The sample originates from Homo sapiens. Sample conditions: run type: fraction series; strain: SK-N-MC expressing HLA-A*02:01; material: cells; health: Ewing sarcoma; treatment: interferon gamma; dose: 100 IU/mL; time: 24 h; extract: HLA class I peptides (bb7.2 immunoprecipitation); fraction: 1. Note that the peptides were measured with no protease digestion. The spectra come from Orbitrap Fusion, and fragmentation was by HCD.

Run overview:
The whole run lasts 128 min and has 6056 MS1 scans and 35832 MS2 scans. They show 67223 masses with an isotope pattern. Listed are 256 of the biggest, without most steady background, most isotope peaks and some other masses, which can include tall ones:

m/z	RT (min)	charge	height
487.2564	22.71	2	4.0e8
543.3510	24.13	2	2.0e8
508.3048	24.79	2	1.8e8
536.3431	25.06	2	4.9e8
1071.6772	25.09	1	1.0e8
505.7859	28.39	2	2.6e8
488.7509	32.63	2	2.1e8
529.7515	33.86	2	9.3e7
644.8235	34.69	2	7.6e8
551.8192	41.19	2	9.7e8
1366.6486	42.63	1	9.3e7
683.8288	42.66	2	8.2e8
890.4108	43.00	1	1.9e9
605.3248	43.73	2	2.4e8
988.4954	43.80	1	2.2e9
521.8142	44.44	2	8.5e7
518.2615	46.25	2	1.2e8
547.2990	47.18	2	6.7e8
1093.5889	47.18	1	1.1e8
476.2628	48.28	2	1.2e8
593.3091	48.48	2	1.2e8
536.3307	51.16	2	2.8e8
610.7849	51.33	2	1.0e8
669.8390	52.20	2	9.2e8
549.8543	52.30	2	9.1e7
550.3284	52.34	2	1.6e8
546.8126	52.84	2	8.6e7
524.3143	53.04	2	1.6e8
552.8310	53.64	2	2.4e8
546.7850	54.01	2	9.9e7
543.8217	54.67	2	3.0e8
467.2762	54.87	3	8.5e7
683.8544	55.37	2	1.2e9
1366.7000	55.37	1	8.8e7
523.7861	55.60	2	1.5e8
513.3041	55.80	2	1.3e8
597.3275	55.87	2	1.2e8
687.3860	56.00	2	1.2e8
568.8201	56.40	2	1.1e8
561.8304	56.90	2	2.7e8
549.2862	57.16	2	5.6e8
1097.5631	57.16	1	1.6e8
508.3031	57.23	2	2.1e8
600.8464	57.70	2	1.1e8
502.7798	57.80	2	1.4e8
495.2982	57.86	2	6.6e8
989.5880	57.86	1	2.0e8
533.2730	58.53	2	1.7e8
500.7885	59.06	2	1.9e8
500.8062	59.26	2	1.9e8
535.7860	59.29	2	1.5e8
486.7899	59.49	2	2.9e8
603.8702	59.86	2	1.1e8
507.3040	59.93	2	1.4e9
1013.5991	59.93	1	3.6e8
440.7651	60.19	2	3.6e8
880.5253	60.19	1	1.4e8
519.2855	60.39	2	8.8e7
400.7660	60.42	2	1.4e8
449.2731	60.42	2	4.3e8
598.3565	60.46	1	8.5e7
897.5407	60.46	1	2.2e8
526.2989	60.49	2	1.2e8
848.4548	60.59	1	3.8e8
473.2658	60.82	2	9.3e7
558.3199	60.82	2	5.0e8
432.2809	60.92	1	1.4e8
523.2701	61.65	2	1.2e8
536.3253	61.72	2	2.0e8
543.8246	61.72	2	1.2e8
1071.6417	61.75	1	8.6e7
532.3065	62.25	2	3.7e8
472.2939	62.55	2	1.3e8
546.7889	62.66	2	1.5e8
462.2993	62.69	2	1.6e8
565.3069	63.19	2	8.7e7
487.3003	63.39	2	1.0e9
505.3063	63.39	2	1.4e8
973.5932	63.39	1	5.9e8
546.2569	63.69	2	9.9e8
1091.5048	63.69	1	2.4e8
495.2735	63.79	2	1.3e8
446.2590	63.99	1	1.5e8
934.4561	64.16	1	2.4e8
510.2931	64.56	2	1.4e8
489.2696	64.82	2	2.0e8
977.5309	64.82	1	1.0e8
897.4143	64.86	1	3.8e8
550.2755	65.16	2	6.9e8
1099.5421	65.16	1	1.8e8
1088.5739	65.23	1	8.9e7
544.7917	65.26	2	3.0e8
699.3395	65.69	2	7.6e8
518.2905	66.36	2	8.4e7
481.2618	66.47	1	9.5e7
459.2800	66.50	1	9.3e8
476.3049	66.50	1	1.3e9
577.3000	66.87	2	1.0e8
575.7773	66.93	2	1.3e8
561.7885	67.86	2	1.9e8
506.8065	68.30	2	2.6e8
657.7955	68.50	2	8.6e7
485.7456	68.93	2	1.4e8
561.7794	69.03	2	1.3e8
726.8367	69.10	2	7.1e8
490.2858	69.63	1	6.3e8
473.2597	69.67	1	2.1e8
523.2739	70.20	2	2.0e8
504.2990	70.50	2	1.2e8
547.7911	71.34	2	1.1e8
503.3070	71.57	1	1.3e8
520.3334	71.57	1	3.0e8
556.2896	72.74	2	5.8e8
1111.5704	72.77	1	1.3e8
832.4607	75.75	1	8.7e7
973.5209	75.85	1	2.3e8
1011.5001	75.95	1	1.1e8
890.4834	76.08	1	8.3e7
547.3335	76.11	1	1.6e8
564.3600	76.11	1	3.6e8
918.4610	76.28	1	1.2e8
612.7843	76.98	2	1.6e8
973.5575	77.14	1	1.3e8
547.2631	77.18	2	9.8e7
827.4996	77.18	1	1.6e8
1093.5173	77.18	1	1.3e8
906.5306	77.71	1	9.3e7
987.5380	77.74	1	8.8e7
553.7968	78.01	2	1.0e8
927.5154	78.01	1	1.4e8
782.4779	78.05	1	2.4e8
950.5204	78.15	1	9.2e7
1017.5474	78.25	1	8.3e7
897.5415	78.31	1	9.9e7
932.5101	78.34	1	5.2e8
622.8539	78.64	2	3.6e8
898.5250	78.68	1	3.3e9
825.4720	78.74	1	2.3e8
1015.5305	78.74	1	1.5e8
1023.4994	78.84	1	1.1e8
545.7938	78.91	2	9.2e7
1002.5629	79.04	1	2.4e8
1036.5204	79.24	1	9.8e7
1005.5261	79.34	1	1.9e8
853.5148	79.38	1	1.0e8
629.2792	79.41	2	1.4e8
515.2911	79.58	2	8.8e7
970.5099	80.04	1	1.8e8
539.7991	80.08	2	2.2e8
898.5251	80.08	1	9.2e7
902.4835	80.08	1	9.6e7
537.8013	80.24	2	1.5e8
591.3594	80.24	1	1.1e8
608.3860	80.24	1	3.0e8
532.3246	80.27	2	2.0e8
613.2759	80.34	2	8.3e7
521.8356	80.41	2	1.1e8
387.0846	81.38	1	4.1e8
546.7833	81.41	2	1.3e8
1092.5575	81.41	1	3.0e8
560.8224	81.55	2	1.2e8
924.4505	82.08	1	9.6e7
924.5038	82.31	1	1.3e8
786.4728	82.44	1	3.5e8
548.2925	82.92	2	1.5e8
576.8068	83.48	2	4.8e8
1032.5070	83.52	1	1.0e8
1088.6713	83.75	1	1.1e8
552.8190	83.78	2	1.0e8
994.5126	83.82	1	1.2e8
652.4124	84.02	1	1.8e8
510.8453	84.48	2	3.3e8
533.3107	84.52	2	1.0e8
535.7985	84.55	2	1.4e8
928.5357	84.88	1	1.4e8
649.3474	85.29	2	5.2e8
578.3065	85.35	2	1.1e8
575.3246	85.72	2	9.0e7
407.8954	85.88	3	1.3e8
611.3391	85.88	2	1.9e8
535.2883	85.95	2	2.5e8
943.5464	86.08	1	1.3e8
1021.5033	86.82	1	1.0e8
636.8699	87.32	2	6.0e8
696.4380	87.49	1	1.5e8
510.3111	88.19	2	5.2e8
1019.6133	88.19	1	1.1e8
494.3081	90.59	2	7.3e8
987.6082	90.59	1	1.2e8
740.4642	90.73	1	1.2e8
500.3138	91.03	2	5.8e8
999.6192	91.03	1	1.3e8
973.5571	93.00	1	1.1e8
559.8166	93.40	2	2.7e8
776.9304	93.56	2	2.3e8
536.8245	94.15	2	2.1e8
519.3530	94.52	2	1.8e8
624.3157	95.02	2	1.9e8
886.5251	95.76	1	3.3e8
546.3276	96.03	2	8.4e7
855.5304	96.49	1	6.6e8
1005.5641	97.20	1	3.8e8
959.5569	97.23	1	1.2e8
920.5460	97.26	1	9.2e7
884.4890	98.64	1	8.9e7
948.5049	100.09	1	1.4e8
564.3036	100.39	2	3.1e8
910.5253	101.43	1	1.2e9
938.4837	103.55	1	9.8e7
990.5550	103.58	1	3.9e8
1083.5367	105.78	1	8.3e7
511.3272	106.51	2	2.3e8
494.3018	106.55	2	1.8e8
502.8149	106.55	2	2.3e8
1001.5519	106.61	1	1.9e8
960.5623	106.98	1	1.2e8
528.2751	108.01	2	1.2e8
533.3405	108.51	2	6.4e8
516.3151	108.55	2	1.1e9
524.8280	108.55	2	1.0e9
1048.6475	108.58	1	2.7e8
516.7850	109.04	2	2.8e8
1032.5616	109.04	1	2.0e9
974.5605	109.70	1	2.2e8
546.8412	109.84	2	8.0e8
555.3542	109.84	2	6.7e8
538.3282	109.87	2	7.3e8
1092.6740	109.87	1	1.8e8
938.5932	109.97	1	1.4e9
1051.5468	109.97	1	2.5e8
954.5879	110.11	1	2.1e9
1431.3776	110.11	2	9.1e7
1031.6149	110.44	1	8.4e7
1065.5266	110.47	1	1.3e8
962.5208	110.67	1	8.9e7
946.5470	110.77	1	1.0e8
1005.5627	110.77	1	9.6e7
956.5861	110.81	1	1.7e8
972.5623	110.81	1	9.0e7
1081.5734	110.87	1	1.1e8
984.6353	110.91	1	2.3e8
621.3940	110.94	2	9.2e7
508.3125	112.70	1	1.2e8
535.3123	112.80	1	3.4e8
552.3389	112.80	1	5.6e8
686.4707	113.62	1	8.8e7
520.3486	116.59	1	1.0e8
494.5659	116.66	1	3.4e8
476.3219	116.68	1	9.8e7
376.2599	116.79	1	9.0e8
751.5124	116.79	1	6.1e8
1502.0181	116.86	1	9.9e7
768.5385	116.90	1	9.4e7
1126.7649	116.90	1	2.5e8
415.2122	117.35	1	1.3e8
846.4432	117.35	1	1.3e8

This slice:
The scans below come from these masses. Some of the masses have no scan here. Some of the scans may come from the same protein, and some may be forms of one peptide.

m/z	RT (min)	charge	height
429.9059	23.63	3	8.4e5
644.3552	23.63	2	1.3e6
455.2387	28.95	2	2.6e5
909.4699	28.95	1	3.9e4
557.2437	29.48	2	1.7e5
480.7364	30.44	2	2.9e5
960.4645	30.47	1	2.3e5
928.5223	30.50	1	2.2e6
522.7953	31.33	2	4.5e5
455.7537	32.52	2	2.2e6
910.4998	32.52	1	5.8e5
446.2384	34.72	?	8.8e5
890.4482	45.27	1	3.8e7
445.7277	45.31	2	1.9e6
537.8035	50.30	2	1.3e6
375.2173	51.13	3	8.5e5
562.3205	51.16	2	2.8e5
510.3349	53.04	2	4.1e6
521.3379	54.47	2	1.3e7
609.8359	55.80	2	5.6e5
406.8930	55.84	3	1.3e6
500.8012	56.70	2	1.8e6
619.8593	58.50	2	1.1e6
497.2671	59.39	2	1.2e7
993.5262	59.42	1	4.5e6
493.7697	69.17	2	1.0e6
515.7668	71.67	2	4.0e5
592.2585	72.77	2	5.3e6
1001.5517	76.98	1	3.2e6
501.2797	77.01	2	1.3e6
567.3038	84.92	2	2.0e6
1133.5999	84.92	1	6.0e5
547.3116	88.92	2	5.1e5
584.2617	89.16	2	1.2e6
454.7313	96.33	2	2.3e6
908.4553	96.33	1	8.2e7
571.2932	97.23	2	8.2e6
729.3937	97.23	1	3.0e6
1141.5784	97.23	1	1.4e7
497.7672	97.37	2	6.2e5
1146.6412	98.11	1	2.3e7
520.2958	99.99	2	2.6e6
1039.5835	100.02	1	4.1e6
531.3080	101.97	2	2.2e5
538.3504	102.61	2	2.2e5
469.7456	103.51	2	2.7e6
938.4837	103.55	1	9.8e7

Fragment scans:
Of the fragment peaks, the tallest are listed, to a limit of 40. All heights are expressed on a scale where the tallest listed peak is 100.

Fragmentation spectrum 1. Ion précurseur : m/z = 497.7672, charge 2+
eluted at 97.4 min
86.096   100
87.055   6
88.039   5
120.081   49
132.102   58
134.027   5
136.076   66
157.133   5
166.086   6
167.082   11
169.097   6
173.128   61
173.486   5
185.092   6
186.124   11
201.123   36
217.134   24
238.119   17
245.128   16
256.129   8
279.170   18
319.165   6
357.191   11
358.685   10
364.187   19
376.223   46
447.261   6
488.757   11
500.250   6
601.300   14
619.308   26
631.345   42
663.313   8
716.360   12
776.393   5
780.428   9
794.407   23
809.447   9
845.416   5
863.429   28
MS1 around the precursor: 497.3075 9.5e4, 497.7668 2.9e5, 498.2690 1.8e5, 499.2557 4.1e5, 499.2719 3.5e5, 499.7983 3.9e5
Ranking:
1) SLYPSAPFL | 0.99
Annotated peaks:
imm L/I: 86.096
imm Y: 136.076
a2: 173.128
y1: 132.102
imm F: 120.081
y3: 376.223
y6: 631.345
b2: 201.123
b8: 863.429
b6: 619.308
int. PF-CO: 217.134
y7: 794.407
b3: 364.187
y2: 279.170
int. PSA-H2O: 238.119
int. PF: 245.128
b6-H2O: 601.300
b7: 716.360
int. PS-H2O: 167.082
prec-H2O^2: 488.757
int. PSA: 256.129
int. PS: 185.092
int. PSAPF: 500.250
int. AP: 169.097
y4: 447.261
b8-H2O: 845.416
y7-H2O: 776.393

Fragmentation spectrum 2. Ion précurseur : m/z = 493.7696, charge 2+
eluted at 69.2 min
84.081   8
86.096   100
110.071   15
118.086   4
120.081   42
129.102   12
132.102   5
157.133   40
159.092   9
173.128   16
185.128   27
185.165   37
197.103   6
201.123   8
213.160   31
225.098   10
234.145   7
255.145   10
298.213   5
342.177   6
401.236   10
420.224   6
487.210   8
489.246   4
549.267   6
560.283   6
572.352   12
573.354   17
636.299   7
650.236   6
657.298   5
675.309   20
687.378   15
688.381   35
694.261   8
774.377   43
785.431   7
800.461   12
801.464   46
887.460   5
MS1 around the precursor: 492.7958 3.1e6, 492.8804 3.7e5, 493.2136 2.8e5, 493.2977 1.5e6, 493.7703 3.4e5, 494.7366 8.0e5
Ranking:
1) VLVDAFSHV | 0.99
Annotated peaks:
imm L/I: 86.096
y7: 774.377
imm F: 120.081
a2: 185.165
b2: 213.160
y6: 675.309
imm H: 110.071
int. SH: 225.098
y2: 255.145
int. SH-CO: 197.103
y5: 560.283
y3: 342.177
y8: 887.460
y6-H2O: 657.298
y1: 118.086
y4: 489.246
Another precursor seems to contribute: ALLDGRVQL (2+, m/z 492.80): y1 132.102, b2 185.128, b3 298.213, y5 572.352, y6 687.378, y7 800.461

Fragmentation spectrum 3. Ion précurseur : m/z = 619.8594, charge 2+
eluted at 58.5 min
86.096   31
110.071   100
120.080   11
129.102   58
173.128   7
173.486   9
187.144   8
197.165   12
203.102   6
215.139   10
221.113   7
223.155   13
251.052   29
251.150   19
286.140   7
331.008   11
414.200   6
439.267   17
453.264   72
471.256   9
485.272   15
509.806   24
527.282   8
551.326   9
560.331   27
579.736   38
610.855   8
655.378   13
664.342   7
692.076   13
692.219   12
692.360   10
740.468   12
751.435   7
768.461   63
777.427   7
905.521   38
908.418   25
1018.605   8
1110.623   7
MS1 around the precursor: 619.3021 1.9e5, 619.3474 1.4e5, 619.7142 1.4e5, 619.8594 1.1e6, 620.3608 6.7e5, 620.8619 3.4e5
Ranking:
1) KLQDGLLHITT | 0.99
Annotated peaks:
imm H: 110.071
b8^2: 453.264
b7: 768.461
b8: 905.521
imm L/I: 86.096
b10^2: 560.331
b9^2: 509.806
int. LH: 251.150
b4: 485.272
b6: 655.378
int. LH-CO: 223.155
a7: 740.468
int. IT: 215.139
b10-H2O^2: 551.326
y4: 471.256
b9: 1018.605
int. IT-CO: 187.144
prec-H2O^2: 610.855
int. DGL: 286.140
y10: 1110.623
y2: 221.113
b7-NH3: 751.435
y2-H2O: 203.102
int. LQDG: 414.200

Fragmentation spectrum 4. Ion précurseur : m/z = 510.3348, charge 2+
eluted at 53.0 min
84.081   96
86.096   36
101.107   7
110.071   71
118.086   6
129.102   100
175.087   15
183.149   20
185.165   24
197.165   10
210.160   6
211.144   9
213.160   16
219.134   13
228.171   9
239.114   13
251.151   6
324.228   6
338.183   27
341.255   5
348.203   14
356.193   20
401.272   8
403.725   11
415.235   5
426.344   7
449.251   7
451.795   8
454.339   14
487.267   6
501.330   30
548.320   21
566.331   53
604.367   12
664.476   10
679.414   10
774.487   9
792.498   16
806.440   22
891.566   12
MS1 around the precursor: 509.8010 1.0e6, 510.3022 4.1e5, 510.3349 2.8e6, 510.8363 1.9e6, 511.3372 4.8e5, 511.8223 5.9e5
Ranking:
1) KVLIPLHTV | 0.99
Annotated peaks:
imm K-NH3: 84.081
imm H: 110.071
y5: 566.331
imm L/I: 86.096
prec-H2O^2: 501.330
y3-H2O: 338.183
int. VL-CO: 185.165
y5-H2O: 548.320
y3: 356.193
y7: 792.498
int. VL: 213.160
int. PLH: 348.203
b4: 454.339
y2: 219.134
int. HT: 239.114
y8: 891.566
b6: 664.476
y6: 679.414
b2-NH3: 211.144
b2: 228.171
y7-H2O: 774.487
b8^2: 451.795
b7^2: 401.272
a1: 101.107
a4: 426.344
int. PLHT: 449.251
int. LH: 251.151
b3-NH3: 324.228
b2-H2O: 210.160
y1: 118.086
b3: 341.255

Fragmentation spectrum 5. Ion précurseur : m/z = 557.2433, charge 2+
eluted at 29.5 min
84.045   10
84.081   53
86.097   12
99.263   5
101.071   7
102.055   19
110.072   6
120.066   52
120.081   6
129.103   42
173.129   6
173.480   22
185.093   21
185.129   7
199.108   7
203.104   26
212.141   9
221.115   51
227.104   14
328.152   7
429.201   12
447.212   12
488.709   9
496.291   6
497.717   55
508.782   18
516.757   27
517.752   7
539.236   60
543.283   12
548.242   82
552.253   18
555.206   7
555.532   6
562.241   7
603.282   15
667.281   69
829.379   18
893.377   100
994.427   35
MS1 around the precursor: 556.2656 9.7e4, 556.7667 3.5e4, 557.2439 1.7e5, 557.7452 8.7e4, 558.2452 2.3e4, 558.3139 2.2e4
Ranking:
1) KM(+15.99)FEDPETT | 0.99
Annotated peaks:
b7: 893.377
prec-H2O^2: 548.242
b5: 667.281
b8^2: 497.717
imm K-NH3: 84.081
y1: 120.066
y2: 221.115
b8: 994.427
y2-H2O: 203.104
y1-H2O: 102.055
b4: 552.253
b7-CH4SO: 829.379
b5-CH4SO: 603.282
int. PE: 227.104
y4-H2O: 429.201
y4: 447.212
imm E-H2O: 84.045
b2-CH4SO: 212.141
b8-H2O^2: 488.709
int. PE-CO: 199.108
y5: 562.241
int. PET: 328.152
imm F: 120.081

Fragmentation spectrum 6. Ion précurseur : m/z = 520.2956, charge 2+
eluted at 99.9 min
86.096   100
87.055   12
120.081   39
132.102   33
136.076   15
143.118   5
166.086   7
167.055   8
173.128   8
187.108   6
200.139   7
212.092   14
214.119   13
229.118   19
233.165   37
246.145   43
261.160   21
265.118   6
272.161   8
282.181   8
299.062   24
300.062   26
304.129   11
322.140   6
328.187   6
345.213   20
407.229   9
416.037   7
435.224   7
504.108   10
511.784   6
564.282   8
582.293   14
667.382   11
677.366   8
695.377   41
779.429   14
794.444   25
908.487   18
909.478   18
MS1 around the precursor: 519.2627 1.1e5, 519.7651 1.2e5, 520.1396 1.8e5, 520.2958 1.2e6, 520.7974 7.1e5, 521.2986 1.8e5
Ranking:
1) FIYTGIVNI | 0.99
Annotated peaks:
imm L/I: 86.096
y2: 246.145
b6: 695.377
imm F: 120.081
a2: 233.165
y1: 132.102
b7: 794.444
b2: 261.160
y3: 345.213
y2-NH3: 229.118
b8: 908.487
imm Y: 136.076
b5: 582.293
y7: 779.429
int. VN: 214.119
imm N: 87.055
int. YTG-H2O: 304.129
a6: 667.382
b6-H2O: 677.366
int. TGI: 272.161
b5-H2O: 564.282
int. IYTG: 435.224
prec-NH3^2: 511.784
int. YTG: 322.140
int. YT: 265.118
y3-NH3: 328.187

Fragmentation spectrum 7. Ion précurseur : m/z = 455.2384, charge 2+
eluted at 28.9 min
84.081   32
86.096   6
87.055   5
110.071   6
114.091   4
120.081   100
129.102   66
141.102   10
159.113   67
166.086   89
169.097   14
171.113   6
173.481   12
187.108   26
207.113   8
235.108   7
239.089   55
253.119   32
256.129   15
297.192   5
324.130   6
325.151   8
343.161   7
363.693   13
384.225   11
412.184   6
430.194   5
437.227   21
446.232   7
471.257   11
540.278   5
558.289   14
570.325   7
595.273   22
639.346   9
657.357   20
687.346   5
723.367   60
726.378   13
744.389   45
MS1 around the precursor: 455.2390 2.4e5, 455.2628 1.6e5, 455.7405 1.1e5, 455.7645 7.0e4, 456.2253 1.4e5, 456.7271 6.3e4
Ranking:
1) SVKPASSSF | 0.90
Annotated peaks:
imm F: 120.081
y1: 166.086
a2: 159.113
y7: 723.367
b8: 744.389
imm K-NH3: 84.081
y2: 253.119
b2: 187.108
y6: 595.273
b7: 657.357
int. PAS: 256.129
b2-H2O: 169.097
b8-H2O^2: 363.693
b8-H2O: 726.378
int. KPAS: 384.225
b7-H2O: 639.346
int. PASS: 343.161
y2-H2O: 235.108
b6: 570.325
prec-H2O^2: 446.232
b3-H2O: 297.192
int. PASSS: 430.194

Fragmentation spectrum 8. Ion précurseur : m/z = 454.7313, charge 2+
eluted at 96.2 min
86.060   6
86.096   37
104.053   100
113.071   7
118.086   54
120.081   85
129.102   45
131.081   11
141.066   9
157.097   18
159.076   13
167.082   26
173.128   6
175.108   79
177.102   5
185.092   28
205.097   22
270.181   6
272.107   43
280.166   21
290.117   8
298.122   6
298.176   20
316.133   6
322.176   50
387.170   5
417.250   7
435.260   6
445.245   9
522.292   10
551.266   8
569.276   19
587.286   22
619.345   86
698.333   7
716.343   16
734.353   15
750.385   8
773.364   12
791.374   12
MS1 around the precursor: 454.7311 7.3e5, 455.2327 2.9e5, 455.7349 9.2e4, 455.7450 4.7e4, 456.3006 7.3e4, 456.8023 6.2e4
Ranking:
1) GTMPSIFGV | 0.99
Annotated peaks:
imm M: 104.053
y6: 619.345
imm F: 120.081
y2: 175.108
y1: 118.086
y3: 322.176
b3-H2O: 272.107
imm L/I: 86.096
int. PS: 185.092
int. PS-H2O: 167.082
b6: 587.286
int. FG: 205.097
int. PSI-H2O: 280.166
int. PSI: 298.176
b6-H2O: 569.276
y2-H2O: 157.097
b7-H2O: 716.343
b7: 734.353
b2: 159.076
b8-H2O: 773.364
b8: 791.374
a2: 131.081
y5: 522.292
b2-H2O: 141.066
int. PSIF: 445.245
y7: 750.385
b3: 290.117
y4-H2O: 417.250
int. MPS-H2O: 298.122
y4: 435.260
int. MPS: 316.133
b4: 387.170
int. FG-CO: 177.102

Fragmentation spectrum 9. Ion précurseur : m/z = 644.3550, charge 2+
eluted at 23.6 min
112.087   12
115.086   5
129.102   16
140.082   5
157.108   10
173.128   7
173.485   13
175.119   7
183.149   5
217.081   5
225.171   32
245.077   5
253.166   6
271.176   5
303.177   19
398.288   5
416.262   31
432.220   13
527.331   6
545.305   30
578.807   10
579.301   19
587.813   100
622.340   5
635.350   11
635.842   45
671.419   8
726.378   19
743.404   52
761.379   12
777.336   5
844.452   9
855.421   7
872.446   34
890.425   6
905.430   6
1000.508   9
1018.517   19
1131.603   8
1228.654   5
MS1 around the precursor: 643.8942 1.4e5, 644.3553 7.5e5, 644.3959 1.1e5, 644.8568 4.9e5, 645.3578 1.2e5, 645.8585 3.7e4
Ranking:
1) RIKETDEQRL | 0.99
Annotated peaks:
b6: 743.404
prec-NH3^2: 635.842
b7: 872.446
y3: 416.262
y4: 545.305
b6-NH3: 726.378
y8: 1018.517
imm R-NH3: 112.087
y6: 761.379
prec-H2O^2: 635.350
b9^2: 578.807
b8: 1000.508
a7: 844.452
y9: 1131.603
b7-NH3: 855.421
b4: 527.331
b2-NH3: 253.166
y7: 890.425
y2-NH3: 271.176
int. TD: 217.081
b3: 398.288
int. DE: 245.077

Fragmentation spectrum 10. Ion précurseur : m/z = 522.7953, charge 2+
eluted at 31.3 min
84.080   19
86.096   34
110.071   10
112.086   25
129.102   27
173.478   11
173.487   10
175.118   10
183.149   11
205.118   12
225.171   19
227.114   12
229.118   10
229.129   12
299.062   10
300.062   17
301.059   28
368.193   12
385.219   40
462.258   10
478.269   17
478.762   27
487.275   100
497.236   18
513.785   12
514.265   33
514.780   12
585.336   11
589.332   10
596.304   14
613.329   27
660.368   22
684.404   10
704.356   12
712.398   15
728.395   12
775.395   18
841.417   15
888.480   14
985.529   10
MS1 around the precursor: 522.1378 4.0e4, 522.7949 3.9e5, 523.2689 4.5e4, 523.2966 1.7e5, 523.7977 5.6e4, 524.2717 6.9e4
Ranking:
1) RIDEVVSRA | 0.99
Annotated peaks:
b3: 385.219
imm L/I: 86.096
b4: 514.265
b5: 613.329
imm R-NH3: 112.086
y6: 660.368
y7: 775.395
b4-NH3: 497.236
b8^2: 478.269
b6: 712.398
y8: 888.480
b5-NH3: 596.304
prec-H2O^2: 513.785
b3-NH3: 368.193
y2-NH3: 229.129
a5: 585.336
a6: 684.404

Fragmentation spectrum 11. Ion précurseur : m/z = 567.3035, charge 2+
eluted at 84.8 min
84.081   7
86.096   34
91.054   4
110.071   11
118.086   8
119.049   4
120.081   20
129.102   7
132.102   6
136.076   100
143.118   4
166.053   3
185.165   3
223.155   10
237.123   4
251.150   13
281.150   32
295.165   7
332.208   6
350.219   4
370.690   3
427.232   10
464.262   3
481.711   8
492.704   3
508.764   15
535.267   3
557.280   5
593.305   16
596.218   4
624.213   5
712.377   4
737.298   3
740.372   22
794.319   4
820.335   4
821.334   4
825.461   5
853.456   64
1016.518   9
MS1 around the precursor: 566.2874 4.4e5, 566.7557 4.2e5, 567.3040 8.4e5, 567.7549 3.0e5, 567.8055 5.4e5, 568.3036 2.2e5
Ranking:
1) HLVNEFLYV | 0.99
Annotated peaks:
imm Y: 136.076
b7: 853.456
imm L/I: 86.096
y2: 281.150
b6: 740.372
imm F: 120.081
b5: 593.305
b8^2: 508.764
b2: 251.150
imm H: 110.071
b7^2: 427.232
a2: 223.155
b8: 1016.518
y1: 118.086
b3-H2O: 332.208
a7: 825.461
a6: 712.377
b3: 350.219
b4: 464.262
b6^2: 370.690

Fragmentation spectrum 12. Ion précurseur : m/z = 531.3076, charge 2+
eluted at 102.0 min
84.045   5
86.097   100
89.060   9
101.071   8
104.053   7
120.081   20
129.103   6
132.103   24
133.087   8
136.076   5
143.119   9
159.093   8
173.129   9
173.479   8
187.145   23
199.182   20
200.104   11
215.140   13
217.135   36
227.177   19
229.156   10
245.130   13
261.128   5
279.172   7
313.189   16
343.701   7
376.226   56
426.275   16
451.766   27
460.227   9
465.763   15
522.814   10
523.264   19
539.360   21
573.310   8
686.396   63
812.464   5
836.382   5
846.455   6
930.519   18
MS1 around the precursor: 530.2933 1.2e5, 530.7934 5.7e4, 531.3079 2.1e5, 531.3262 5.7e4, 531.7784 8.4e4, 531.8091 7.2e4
Ranking:
1) ILAQIM(+15.99)PFL | 0.99
Annotated peaks:
imm L/I: 86.097
b6: 686.396
y3: 376.226
int. PF-CO: 217.135
y1: 132.103
b5: 539.360
a2: 199.182
imm F: 120.081
y4: 523.264
b2: 227.177
b8: 930.519
b4: 426.275
int. LAQ: 313.189
int. PF: 245.130
int. AQ: 200.104
int. AQIM(+15.99): 460.227
imm Q: 101.071
y2: 279.172
imm M: 104.053
int. IM(+15.99): 261.128
imm Q-NH3: 84.045

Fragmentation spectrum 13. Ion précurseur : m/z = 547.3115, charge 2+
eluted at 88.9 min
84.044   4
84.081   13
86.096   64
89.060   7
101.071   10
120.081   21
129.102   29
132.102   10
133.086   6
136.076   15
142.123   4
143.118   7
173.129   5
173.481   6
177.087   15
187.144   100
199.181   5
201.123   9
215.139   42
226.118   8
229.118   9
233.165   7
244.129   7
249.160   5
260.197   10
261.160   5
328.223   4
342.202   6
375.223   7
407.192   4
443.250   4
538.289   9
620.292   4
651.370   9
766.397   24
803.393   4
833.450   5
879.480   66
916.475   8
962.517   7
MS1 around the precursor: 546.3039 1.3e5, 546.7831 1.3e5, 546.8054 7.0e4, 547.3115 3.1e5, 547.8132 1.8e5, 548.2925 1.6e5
Ranking:
1) TLLDLYDKI | 0.99
Annotated peaks:
a2: 187.144
y7: 879.480
imm L/I: 86.096
b2: 215.139
y6: 766.397
imm Y: 136.076
imm K-NH3: 84.081
y1: 132.102
y2: 260.197
int. LD: 229.118
y5: 651.370
int. LD-CO: 201.123
y4: 538.289
b8: 962.517
y3: 375.223
int. DK: 244.129
int. LLD: 342.202
b4: 443.250
b3: 328.223
int. YDK: 407.192

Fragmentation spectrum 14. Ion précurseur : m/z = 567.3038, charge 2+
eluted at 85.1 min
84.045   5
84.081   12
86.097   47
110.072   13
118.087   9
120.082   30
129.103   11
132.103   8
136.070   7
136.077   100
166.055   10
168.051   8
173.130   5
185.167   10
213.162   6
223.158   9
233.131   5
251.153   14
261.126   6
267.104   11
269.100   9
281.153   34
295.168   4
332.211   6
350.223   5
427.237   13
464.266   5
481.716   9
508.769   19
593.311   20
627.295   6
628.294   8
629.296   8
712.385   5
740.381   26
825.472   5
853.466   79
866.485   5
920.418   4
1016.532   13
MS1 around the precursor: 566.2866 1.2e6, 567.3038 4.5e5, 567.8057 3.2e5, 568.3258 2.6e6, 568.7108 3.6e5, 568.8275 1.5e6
Same precursor as scan 11 and at about the same time. Recurring here: that scan's b5, b6, b7, b7^2, b8, b8^2, y1 and y2.
Ranking:
1) HLVNEFLYV | 0.99
Annotated peaks:
imm Y: 136.077
b7: 853.466
imm L/I: 86.097
y2: 281.153
imm F: 120.082
b6: 740.381
b5: 593.311
b8^2: 508.769
b2: 251.153
imm H: 110.072
b7^2: 427.237
b8: 1016.532
int. LV-CO: 185.167
y1: 118.087
a2: 223.158
int. LV: 213.162
b3-H2O: 332.211
a7: 825.472
a6: 712.385
b3: 350.223
b4: 464.266
imm E-H2O: 84.045

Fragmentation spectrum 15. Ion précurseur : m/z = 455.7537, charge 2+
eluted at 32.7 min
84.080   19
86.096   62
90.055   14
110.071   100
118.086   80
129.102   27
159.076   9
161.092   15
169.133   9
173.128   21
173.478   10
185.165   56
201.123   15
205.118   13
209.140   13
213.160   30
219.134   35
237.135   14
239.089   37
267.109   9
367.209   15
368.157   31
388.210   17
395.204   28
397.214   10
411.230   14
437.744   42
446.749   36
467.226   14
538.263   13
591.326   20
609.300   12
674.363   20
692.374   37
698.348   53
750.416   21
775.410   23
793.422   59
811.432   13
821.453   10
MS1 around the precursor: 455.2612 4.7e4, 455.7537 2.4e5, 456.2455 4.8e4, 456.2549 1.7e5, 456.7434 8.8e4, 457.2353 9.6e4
Ranking:
1) GTVHPVTTV | 0.99
Annotated peaks:
imm H: 110.071
y1: 118.086
b8: 793.422
b7: 692.374
prec-H2O^2: 446.749
y2: 219.134
b4: 395.204
b8-H2O: 775.410
b7-H2O: 674.363
b6: 591.326
b8-H2O^2: 388.210
y2-H2O: 201.123
a4: 367.209
int. VH: 237.135
int. VH-CO: 209.140
b8^2: 397.214
b2: 159.076
Another precursor seems to contribute: VLTEHVAAA (2+, m/z 455.75): y1 90.055, y2 161.092, b2 213.160, y7 698.348, b7 750.416, y8 811.432, b8 821.453

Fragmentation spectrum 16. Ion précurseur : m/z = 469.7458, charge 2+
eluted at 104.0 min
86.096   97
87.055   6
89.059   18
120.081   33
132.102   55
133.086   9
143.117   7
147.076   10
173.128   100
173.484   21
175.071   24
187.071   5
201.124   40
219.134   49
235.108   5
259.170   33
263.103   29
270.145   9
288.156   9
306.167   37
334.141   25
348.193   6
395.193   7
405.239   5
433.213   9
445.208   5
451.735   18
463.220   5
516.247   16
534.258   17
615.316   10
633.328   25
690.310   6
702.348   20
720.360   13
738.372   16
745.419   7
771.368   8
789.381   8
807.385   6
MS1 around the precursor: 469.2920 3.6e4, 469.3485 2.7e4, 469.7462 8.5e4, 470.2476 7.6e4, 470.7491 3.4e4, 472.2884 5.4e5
Ranking:
1) SLFDAVSSL | 0.99
Annotated peaks:
a2: 173.128
imm L/I: 86.096
y1: 132.102
y2: 219.134
b2: 201.124
y3: 306.167
imm F: 120.081
int. FD: 263.103
b6: 633.328
int. FDA: 334.141
int. SS: 175.071
b7-H2O: 702.348
b5: 534.258
y7: 738.372
b5-H2O: 516.247
b7: 720.360
int. SS-CO: 147.076
b6-H2O: 615.316
y3-H2O: 288.156
int. FDAV: 433.213
b8-H2O: 789.381
b8: 807.385
b3: 348.193
int. FD-CO: 235.108
b4: 463.220
b4-H2O: 445.208
y4: 405.239
int. DA: 187.071

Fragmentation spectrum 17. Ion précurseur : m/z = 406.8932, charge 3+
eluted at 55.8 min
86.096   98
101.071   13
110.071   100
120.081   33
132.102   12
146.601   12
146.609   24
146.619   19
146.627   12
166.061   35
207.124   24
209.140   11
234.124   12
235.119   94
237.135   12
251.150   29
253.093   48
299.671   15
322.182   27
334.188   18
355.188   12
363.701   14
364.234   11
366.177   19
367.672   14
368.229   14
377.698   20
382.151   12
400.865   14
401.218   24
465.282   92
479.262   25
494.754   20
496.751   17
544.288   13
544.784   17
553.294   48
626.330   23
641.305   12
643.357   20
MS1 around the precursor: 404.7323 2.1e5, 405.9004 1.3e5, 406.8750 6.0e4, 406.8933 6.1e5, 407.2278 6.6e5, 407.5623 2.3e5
Ranking:
1) IIHDFQPHVI | 0.99
Annotated peaks:
imm H: 110.071
imm L/I: 86.096
int. PH: 235.119
y4: 465.282
int. HD: 253.093
y9^2: 553.294
imm F: 120.081
int. IH: 251.150
b4: 479.262
int. PH-CO: 207.124
prec-NH3^3: 401.218
b5: 626.330
b8^2: 494.754
b6^2: 377.698
int. IHD: 366.177
int. PHV: 334.188
y8^2: 496.751
y9-NH3^2: 544.784
y3: 368.229
imm Q: 101.071
b9^2: 544.288
int. HV: 237.135
y1: 132.102
b3: 364.234
int. HV-CO: 209.140

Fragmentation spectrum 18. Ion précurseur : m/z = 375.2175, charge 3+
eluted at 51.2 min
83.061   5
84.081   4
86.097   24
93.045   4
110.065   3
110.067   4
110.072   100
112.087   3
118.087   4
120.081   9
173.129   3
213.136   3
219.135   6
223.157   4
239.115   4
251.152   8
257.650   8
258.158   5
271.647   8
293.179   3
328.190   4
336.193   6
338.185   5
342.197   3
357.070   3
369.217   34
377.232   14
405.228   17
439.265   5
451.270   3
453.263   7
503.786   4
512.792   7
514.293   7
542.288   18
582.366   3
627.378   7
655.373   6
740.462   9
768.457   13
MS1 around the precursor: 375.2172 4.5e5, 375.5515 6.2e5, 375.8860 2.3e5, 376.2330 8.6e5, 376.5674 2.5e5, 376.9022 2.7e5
Ranking:
1) RTFHLLHTV | 0.99
Annotated peaks:
imm H: 110.072
prec-H2O^3: 369.217
imm L/I: 86.097
b4: 542.288
b3: 405.228
a3: 377.232
b6: 768.457
imm F: 120.081
a6: 740.462
b4^2: 271.647
int. HL: 251.152
a5: 627.378
b7^2: 453.263
a4: 514.293
y2: 219.135
b5: 655.373
y3-H2O: 338.185
b2: 258.158
y1: 118.087
b5^2: 328.190
int. HT: 239.115
b8^2: 503.786
int. HL-CO: 223.157
imm R-NH3: 112.087
y5: 582.366
y4-H2O: 451.270

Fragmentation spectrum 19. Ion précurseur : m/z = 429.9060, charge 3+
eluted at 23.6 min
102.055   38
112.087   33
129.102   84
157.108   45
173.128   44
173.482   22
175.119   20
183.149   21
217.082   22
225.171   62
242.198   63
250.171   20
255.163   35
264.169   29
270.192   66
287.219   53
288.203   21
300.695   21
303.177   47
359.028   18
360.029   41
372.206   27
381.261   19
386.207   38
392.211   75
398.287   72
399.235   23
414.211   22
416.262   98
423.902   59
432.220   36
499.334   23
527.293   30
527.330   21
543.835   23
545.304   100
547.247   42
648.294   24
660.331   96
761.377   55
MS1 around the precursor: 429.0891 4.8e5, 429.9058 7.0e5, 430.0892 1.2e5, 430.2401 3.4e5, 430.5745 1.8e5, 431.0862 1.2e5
The same neutral mass as scan 9, at another charge and at about the same time. Shared peaks include scan 9's b3, b4, y3, y4 and y6.
Ranking:
1) RIKETDEQRL | 0.99
Annotated peaks:
y4: 545.304
y3: 416.262
y5: 660.331
b3: 398.287
b2: 270.192
a2: 242.198
prec-H2O^3: 423.902
y6: 761.377
imm E: 102.055
b4-H2O^2: 255.163
imm R-NH3: 112.087
y4-H2O: 527.293
b4^2: 264.169
b6^2: 372.206
a4: 499.334
y3-NH3: 399.235
int. EQR: 414.211
int. TD: 217.082
y2: 288.203
b4: 527.330
b3-NH3: 381.261

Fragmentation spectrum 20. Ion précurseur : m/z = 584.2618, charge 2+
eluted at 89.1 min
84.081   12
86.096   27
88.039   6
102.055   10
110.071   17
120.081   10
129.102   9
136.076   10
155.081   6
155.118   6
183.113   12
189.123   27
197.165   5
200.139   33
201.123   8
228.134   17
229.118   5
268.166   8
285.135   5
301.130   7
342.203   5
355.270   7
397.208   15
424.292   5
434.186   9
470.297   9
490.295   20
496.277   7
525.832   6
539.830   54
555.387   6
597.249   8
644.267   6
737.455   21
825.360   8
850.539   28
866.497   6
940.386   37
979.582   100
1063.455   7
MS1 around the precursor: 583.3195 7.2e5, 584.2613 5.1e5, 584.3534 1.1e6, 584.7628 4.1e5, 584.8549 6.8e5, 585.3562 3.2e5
Ranking:
1) NLDDIYHFM | 0.99
Annotated peaks:
y7: 940.386
a2: 200.139
imm L/I: 86.096
imm H: 110.071
b2: 228.134
imm Y: 136.076
imm F: 120.081
y3: 434.186
y4: 597.249
y6: 825.360
imm D: 88.039
Another precursor seems to contribute: KLLDIPGLEVA (2+, m/z 584.35): y2 189.123, b3 355.270, b4 470.297, b7 737.455, b8 850.539, b9 979.582

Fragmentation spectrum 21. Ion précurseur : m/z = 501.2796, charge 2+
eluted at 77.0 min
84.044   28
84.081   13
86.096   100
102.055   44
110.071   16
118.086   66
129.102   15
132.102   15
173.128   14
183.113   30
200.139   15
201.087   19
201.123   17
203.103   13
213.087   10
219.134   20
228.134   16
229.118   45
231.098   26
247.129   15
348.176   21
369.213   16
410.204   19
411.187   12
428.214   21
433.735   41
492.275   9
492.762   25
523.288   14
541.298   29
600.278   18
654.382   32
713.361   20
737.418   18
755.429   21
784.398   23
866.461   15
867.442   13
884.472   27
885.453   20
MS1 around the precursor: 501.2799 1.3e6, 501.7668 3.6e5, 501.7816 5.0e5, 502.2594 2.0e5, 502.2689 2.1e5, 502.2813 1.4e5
Ranking:
1) QVAEIITEV | 0.98
Annotated peaks:
imm L/I: 86.096
y1: 118.086
y2-H2O: 229.118
imm E: 102.055
b6: 654.382
b5: 541.298
imm E-H2O: 84.044
b8: 884.472
int. TE: 231.098
prec-NH3^2: 492.762
b7: 755.429
y3: 348.176
b4: 428.214
b4-H2O: 410.204
int. AE: 201.087
b7-H2O: 737.418
b2: 228.134
a2: 200.139
b8-H2O: 866.461
y2: 247.129
b5-H2O: 523.288
int. TE-CO: 203.103
b8-NH3: 867.442
b4-NH3: 411.187
int. TE-H2O: 213.087
prec-H2O^2: 492.275

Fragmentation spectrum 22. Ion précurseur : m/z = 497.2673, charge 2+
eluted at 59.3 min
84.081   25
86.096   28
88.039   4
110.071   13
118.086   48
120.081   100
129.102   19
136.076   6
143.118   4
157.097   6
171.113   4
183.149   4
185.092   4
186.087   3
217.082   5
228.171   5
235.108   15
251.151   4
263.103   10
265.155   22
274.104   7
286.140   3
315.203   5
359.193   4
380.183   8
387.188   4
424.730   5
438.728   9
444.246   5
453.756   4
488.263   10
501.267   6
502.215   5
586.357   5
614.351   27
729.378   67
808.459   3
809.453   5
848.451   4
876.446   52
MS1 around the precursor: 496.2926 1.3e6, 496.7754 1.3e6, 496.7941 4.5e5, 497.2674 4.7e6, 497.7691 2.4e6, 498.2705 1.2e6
Ranking:
1) KVSEGIDFV | 0.99
Annotated peaks:
imm F: 120.081
b7: 729.378
b8: 876.446
y1: 118.086
imm L/I: 86.096
b6: 614.351
imm K-NH3: 84.081
y2: 265.155
int. DF-CO: 235.108
int. DF: 263.103
prec-H2O^2: 488.263
b8^2: 438.728
y3: 380.183
int. SEG: 274.104
b5: 501.267
int. SE: 217.082
b3: 315.203
a6: 586.357
b4: 444.246
b2: 228.171
int. GI-CO: 143.118
int. GI: 171.113
a8: 848.451
imm D: 88.039
int. SEGI: 387.188
int. GID: 286.140

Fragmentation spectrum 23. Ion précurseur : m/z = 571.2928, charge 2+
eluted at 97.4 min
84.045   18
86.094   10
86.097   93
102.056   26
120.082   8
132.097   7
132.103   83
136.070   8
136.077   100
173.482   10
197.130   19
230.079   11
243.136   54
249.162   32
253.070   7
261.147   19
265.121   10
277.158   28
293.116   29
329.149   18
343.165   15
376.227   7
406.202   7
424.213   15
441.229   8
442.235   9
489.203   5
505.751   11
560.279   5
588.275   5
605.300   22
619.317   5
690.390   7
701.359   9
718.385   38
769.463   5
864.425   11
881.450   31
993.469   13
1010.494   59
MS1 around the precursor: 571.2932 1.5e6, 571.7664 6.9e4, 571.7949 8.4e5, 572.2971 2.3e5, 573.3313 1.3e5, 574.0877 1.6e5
Ranking:
1) YLVNDIYEL | 0.99
Annotated peaks:
imm Y: 136.077
imm L/I: 86.097
y1: 132.103
b8: 1010.494
y2-H2O: 243.136
b6: 718.385
a2: 249.162
b7: 881.450
int. YE: 293.116
b2: 277.158
imm E: 102.056
b5: 605.300
y2: 261.147
int. VND: 329.149
imm E-H2O: 84.045
int. NDI: 343.165
y3: 424.213
b8-NH3: 993.469
int. ND: 230.079
b7-NH3: 864.425
int. YE-CO: 265.121
int. LVND: 442.235
b6-NH3: 701.359
y3-H2O: 406.202
a6: 690.390
b3: 376.227
b5-NH3: 588.275

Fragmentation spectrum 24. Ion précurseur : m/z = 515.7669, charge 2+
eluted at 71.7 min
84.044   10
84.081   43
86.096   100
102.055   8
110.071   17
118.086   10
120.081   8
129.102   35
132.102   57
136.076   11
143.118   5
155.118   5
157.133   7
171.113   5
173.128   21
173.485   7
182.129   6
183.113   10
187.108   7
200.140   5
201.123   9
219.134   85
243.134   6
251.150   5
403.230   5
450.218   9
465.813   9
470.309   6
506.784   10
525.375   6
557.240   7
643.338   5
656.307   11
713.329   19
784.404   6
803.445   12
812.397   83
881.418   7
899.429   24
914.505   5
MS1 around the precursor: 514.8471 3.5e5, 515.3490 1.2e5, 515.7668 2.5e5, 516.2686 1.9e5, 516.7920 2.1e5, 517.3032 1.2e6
Ranking: not identified

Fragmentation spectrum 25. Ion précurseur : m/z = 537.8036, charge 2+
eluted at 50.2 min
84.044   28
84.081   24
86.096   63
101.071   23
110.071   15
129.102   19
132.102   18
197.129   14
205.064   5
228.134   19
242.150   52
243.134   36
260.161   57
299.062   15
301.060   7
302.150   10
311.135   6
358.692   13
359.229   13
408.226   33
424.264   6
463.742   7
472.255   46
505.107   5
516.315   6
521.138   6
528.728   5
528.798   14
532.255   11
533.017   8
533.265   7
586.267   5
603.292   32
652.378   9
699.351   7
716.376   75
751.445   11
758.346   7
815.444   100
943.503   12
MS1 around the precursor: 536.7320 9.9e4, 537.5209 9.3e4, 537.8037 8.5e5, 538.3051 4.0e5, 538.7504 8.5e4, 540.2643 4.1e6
Ranking:
1) KM(+15.99)QQALVQL | 0.99
Annotated peaks:
b7: 815.444
b6: 716.376
imm L/I: 86.096
y2: 260.161
y2-H2O: 242.150
b8^2: 472.255
y2-NH3: 243.134
b7^2: 408.226
b5: 603.292
imm Q-NH3: 84.044
imm K-NH3: 84.081
imm Q: 101.071
int. VQ: 228.134
y1: 132.102
prec-H2O^2: 528.798
b6^2: 358.692
y3: 359.229
b8: 943.503
b7-CH4SO: 751.445
b4: 532.255
b5^2: 302.150
b6-CH4SO: 652.378
b6-NH3: 699.351
b8-NH3^2: 463.742
b5-NH3: 586.267

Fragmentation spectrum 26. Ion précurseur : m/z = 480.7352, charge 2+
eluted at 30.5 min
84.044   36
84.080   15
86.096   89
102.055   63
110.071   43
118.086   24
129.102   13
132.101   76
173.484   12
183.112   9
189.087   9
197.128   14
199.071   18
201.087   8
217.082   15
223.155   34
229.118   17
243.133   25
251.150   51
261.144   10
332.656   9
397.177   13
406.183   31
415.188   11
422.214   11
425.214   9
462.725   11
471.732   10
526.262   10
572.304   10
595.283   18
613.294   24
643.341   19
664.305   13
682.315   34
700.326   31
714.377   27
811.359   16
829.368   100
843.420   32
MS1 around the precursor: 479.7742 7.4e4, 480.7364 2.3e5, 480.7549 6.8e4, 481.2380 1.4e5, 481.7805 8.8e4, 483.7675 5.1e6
Ranking:
1) HLSSTSSEL | 0.99
Annotated peaks:
b8: 829.368
imm L/I: 86.096
y1: 132.101
imm E: 102.055
b2: 251.150
imm H: 110.071
imm E-H2O: 84.044
b7-H2O: 682.315
a2: 223.155
b8-H2O^2: 406.183
b7: 700.326
y2-H2O: 243.133
b6: 613.294
int. SE-H2O: 199.071
b6-H2O: 595.283
b8-H2O: 811.359
int. SE: 217.082
b8^2: 415.188
b5: 526.262
y2: 261.144
prec-H2O^2: 471.732
int. ST: 189.087
b4: 425.214

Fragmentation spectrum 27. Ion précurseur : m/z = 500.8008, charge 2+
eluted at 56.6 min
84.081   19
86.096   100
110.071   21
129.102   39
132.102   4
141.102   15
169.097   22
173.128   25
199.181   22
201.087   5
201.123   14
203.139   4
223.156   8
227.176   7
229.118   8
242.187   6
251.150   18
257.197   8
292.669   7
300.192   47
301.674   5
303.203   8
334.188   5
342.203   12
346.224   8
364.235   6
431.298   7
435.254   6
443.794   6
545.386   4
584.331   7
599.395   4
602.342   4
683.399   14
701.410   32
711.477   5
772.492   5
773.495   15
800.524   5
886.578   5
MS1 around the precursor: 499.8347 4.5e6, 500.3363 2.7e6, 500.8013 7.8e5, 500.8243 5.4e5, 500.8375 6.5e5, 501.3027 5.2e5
Ranking:
1) HLLHTVPAL | 0.99
Annotated peaks:
imm L/I: 86.096
y3: 300.192
b6: 701.410
int. TV-CO: 173.128
int. LL-CO: 199.181
int. PA: 169.097
imm H: 110.071
b2: 251.150
int. PA-CO: 141.102
int. TV: 201.123
b6-H2O: 683.399
b6-H2O^2: 342.203
b3-H2O: 346.224
a2: 223.156
b5-H2O: 584.331
int. LL: 227.176
b5-H2O^2: 292.669
b8^2: 435.254
b3: 364.235
b5^2: 301.674
y1: 132.102
y2: 203.139
b5: 602.342

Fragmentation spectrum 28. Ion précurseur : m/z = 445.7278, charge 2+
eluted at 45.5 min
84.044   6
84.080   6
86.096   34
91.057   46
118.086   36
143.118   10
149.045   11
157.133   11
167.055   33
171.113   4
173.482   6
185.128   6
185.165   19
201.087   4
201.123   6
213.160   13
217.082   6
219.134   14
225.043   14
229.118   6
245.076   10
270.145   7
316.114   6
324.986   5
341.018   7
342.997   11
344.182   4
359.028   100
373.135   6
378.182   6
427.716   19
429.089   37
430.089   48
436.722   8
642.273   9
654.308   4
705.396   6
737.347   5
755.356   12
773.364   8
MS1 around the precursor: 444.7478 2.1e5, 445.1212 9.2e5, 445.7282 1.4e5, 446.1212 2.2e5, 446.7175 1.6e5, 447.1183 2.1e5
Ranking:
1) VLDEAGSTV | 0.90
Annotated peaks:
y1: 118.086
imm L/I: 86.096
a2: 185.165
y2: 219.134
b2: 213.160
b8-H2O: 755.356
prec-H2O^2: 436.722
b8: 773.364
y2-H2O: 201.123
int. DEA: 316.114
imm E-H2O: 84.044
int. DEAG: 373.135
b7-H2O: 654.308

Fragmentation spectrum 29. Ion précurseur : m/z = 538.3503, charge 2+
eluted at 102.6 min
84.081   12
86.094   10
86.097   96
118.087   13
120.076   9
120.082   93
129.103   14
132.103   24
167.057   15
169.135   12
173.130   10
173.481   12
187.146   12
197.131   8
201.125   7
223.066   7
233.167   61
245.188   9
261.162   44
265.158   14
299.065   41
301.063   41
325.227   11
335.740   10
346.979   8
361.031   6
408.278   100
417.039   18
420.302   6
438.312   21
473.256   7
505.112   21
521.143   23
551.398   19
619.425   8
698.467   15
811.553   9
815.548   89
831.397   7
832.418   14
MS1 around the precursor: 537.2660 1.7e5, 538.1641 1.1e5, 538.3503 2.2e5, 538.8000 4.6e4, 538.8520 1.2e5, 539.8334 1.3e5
Ranking:
1) FLPVKLIFV | 0.99
Annotated peaks:
y7^2: 408.278
imm L/I: 86.097
imm F: 120.082
y7: 815.548
a2: 233.167
b2: 261.162
int. LPVK: 438.312
int. PVKLI: 551.398
b6: 698.467
y2: 265.158
y1: 118.087
int. PV-CO: 169.135
imm K-NH3: 84.081
int. PVK: 325.227
b7: 811.553
y5: 619.425
int. PV: 197.131

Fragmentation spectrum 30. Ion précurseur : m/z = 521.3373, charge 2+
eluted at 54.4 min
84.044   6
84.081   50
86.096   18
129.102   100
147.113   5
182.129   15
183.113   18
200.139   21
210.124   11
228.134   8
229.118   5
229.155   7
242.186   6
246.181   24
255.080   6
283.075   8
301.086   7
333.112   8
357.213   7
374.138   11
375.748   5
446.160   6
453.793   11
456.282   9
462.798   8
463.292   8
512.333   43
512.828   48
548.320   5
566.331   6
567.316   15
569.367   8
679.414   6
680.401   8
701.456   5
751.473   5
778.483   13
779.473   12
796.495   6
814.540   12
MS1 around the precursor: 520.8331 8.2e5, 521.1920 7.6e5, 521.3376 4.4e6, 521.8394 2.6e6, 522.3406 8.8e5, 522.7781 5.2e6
Ranking:
1) QVLKDLVKV | 0.99
Annotated peaks:
imm K-NH3: 84.081
prec-NH3^2: 512.828
prec-H2O^2: 512.333
y2: 246.181
a2: 200.139
imm L/I: 86.096
b5-NH3: 567.316
b7-H2O: 778.483
y7: 814.540
b7-NH3: 779.473
b8-H2O^2: 453.793
b2-H2O: 210.124
int. VLKD: 456.282
b6-NH3: 680.401
b8^2: 462.798
b2: 228.134
int. LKD: 357.213
y2-NH3: 229.155
b6-H2O: 679.414
int. LK: 242.186
imm Q-NH3: 84.044
b7: 796.495
b5-H2O: 566.331
int. DL: 229.118
y6: 701.456

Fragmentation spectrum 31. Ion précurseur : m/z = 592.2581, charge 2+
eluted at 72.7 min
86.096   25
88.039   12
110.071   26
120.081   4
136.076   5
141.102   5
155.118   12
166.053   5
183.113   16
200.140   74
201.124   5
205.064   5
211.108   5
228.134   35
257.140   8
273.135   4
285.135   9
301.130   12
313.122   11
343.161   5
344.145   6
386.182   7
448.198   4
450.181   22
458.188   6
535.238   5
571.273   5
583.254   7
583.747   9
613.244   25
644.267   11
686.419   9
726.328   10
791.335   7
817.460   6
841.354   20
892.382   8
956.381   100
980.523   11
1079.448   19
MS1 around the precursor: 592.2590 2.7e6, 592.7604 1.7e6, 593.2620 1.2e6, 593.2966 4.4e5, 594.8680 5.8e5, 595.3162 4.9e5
Against scan 20, the neutral mass is about 15.99 Da heavier. Shared peaks include that scan's b2. Shifted by that mass: scan 20's y3 to 450.181, y4 to 613.244, y6 to 841.354, y7 to 956.381.
Ranking:
1) NLDDIYHFM(+15.99) | 0.99
Annotated peaks:
y7: 956.381
a2: 200.140
b2: 228.134
imm H: 110.071
imm L/I: 86.096
y4: 613.244
y3: 450.181
y6: 841.354
imm D: 88.039
int. YH: 301.130
y2: 313.122
y5: 726.328
int. HF: 285.135
prec-NH3^2: 583.747
y7-CH4SO: 892.382
int. HF-CO: 257.140
prec-H2O^2: 583.254
y3-CH4SO: 386.182
b4: 458.188
int. LDD: 344.145
b5: 571.273
y1: 166.053
y8^2: 535.238
imm Y: 136.076
b2-NH3: 211.108
b3: 343.161
imm F: 120.081
int. YH-CO: 273.135
int. YHF: 448.198

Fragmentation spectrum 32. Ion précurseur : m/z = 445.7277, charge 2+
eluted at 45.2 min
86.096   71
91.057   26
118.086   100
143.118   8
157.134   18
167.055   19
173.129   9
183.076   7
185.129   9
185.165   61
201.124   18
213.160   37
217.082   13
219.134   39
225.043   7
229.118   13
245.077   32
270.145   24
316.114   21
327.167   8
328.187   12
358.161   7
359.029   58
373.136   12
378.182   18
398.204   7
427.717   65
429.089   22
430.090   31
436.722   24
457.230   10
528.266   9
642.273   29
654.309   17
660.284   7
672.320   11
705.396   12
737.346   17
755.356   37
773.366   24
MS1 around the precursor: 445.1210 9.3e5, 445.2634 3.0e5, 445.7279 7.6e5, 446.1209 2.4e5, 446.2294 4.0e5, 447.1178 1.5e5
Same precursor as scan 28 and at about the same time. Recurring here: scan 28's b2, b8, y1 and y2.
Ranking:
1) VLDEAGSTV | 0.99
Annotated peaks:
y1: 118.086
imm L/I: 86.096
a2: 185.165
y2: 219.134
b8-H2O: 755.356
b2: 213.160
int. DE: 245.077
b8: 773.366
prec-H2O^2: 436.722
int. DEA: 316.114
y2-H2O: 201.124
b7-H2O: 654.309
int. DE-CO: 217.082
int. LD: 229.118
int. DEAG: 373.136
b3: 328.187
b7: 672.320
b4: 457.230
b5: 528.266
y7-H2O: 660.284
int. LDE: 358.161

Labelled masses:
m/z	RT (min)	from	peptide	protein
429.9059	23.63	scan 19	RIKETDEQRL	ERCC2
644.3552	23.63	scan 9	RIKETDEQRL	ERCC2
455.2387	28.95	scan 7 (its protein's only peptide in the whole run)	SVKPASSSF	LAS1L (rests on one peptide)
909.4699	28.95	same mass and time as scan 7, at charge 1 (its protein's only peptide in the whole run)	SVKPASSSF	LAS1L (rests on one peptide)
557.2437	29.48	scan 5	KM(+15.99)FEDPETT	EIF3E
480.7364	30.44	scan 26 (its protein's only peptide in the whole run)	HLSSTSSEL	FAM124A (rests on one peptide)
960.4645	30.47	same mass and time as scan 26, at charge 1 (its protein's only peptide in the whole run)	HLSSTSSEL	FAM124A (rests on one peptide)
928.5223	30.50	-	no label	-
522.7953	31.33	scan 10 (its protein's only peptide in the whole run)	RIDEVVSRA	ALKBH5 (rests on one peptide)
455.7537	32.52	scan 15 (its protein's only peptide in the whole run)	GTVHPVTTV	PARP12 (rests on one peptide)
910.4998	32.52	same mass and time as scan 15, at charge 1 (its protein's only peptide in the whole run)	GTVHPVTTV	PARP12 (rests on one peptide)
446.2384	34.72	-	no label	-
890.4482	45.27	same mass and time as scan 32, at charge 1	VLDEAGSTV	DCAF1
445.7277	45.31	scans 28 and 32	VLDEAGSTV	DCAF1
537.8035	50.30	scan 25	KM(+15.99)QQALVQL	AMOT
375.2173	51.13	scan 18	RTFHLLHTV	DCAF1
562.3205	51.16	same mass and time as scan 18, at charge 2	RTFHLLHTV	DCAF1
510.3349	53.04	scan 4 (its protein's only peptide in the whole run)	KVLIPLHTV	PPP2R5E (rests on one peptide)
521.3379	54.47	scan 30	QVLKDLVKV	EIF3E
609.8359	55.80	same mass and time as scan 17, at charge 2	IIHDFQPHVI	MAT2B
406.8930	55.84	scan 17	IIHDFQPHVI	MAT2B
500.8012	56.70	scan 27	HLLHTVPAL	DCAF1
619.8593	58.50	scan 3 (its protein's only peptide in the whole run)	KLQDGLLHITT	TIMP1 (rests on one peptide)
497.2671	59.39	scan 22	KVSEGIDFV	ERCC2
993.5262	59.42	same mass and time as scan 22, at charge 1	KVSEGIDFV	ERCC2
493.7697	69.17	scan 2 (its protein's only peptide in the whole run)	VLVDAFSHV	RPRD1B (rests on one peptide)
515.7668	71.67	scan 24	no label	-
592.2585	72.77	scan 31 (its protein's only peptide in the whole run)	NLDDIYHFM(+15.99)	HELQ (rests on one peptide)
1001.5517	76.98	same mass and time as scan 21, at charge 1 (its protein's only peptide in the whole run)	QVAEIITEV	PRDM15 (rests on one peptide)
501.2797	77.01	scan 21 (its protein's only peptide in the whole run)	QVAEIITEV	PRDM15 (rests on one peptide)
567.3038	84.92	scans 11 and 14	HLVNEFLYV	URB1
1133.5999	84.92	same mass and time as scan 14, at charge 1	HLVNEFLYV	URB1
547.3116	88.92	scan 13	TLLDLYDKI	CASK
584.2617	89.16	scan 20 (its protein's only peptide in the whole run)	NLDDIYHFM	HELQ (rests on one peptide)
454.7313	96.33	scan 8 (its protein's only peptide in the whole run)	GTMPSIFGV	AMER2 (rests on one peptide)
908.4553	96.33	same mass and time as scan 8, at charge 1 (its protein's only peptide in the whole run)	GTMPSIFGV	AMER2 (rests on one peptide)
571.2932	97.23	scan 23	YLVNDIYEL	NAA25
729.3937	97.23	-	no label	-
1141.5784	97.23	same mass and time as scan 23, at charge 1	YLVNDIYEL	NAA25
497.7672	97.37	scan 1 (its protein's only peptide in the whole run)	SLYPSAPFL	ABHD3 (rests on one peptide)
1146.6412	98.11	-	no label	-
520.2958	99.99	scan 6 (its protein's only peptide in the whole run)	FIYTGIVNI	IPP (rests on one peptide)
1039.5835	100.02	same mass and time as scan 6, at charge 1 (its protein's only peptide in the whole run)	FIYTGIVNI	IPP (rests on one peptide)
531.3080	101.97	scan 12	ILAQIM(+15.99)PFL	TLE3
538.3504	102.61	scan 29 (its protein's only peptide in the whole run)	FLPVKLIFV	TMEM38A (rests on one peptide)
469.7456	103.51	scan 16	SLFDAVSSL	PRKAG1
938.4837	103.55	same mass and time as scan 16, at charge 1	SLFDAVSSL	PRKAG1

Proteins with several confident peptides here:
- Scans 5 and 30: 2 peptides of Eukaryotic translation initiation factor 3 subunit E (EIF3E, P60228). These scans cover residues 93-101 and 272-280 of its 445 residues.
- Scans 9, 19 and 22: 2 peptides of General transcription and DNA repair factor IIH helicase subunit XPD (ERCC2, P18074). These scans cover residues 272-281 and 603-611 of its 760 residues.
- Scans 18, 27, 28 and 32: 3 peptides of DDB1- and CUL4-associated factor 1 (DCAF1, Q9Y4B6). These scans cover residues 646-654 and 1283-1294 of its 1507 residues.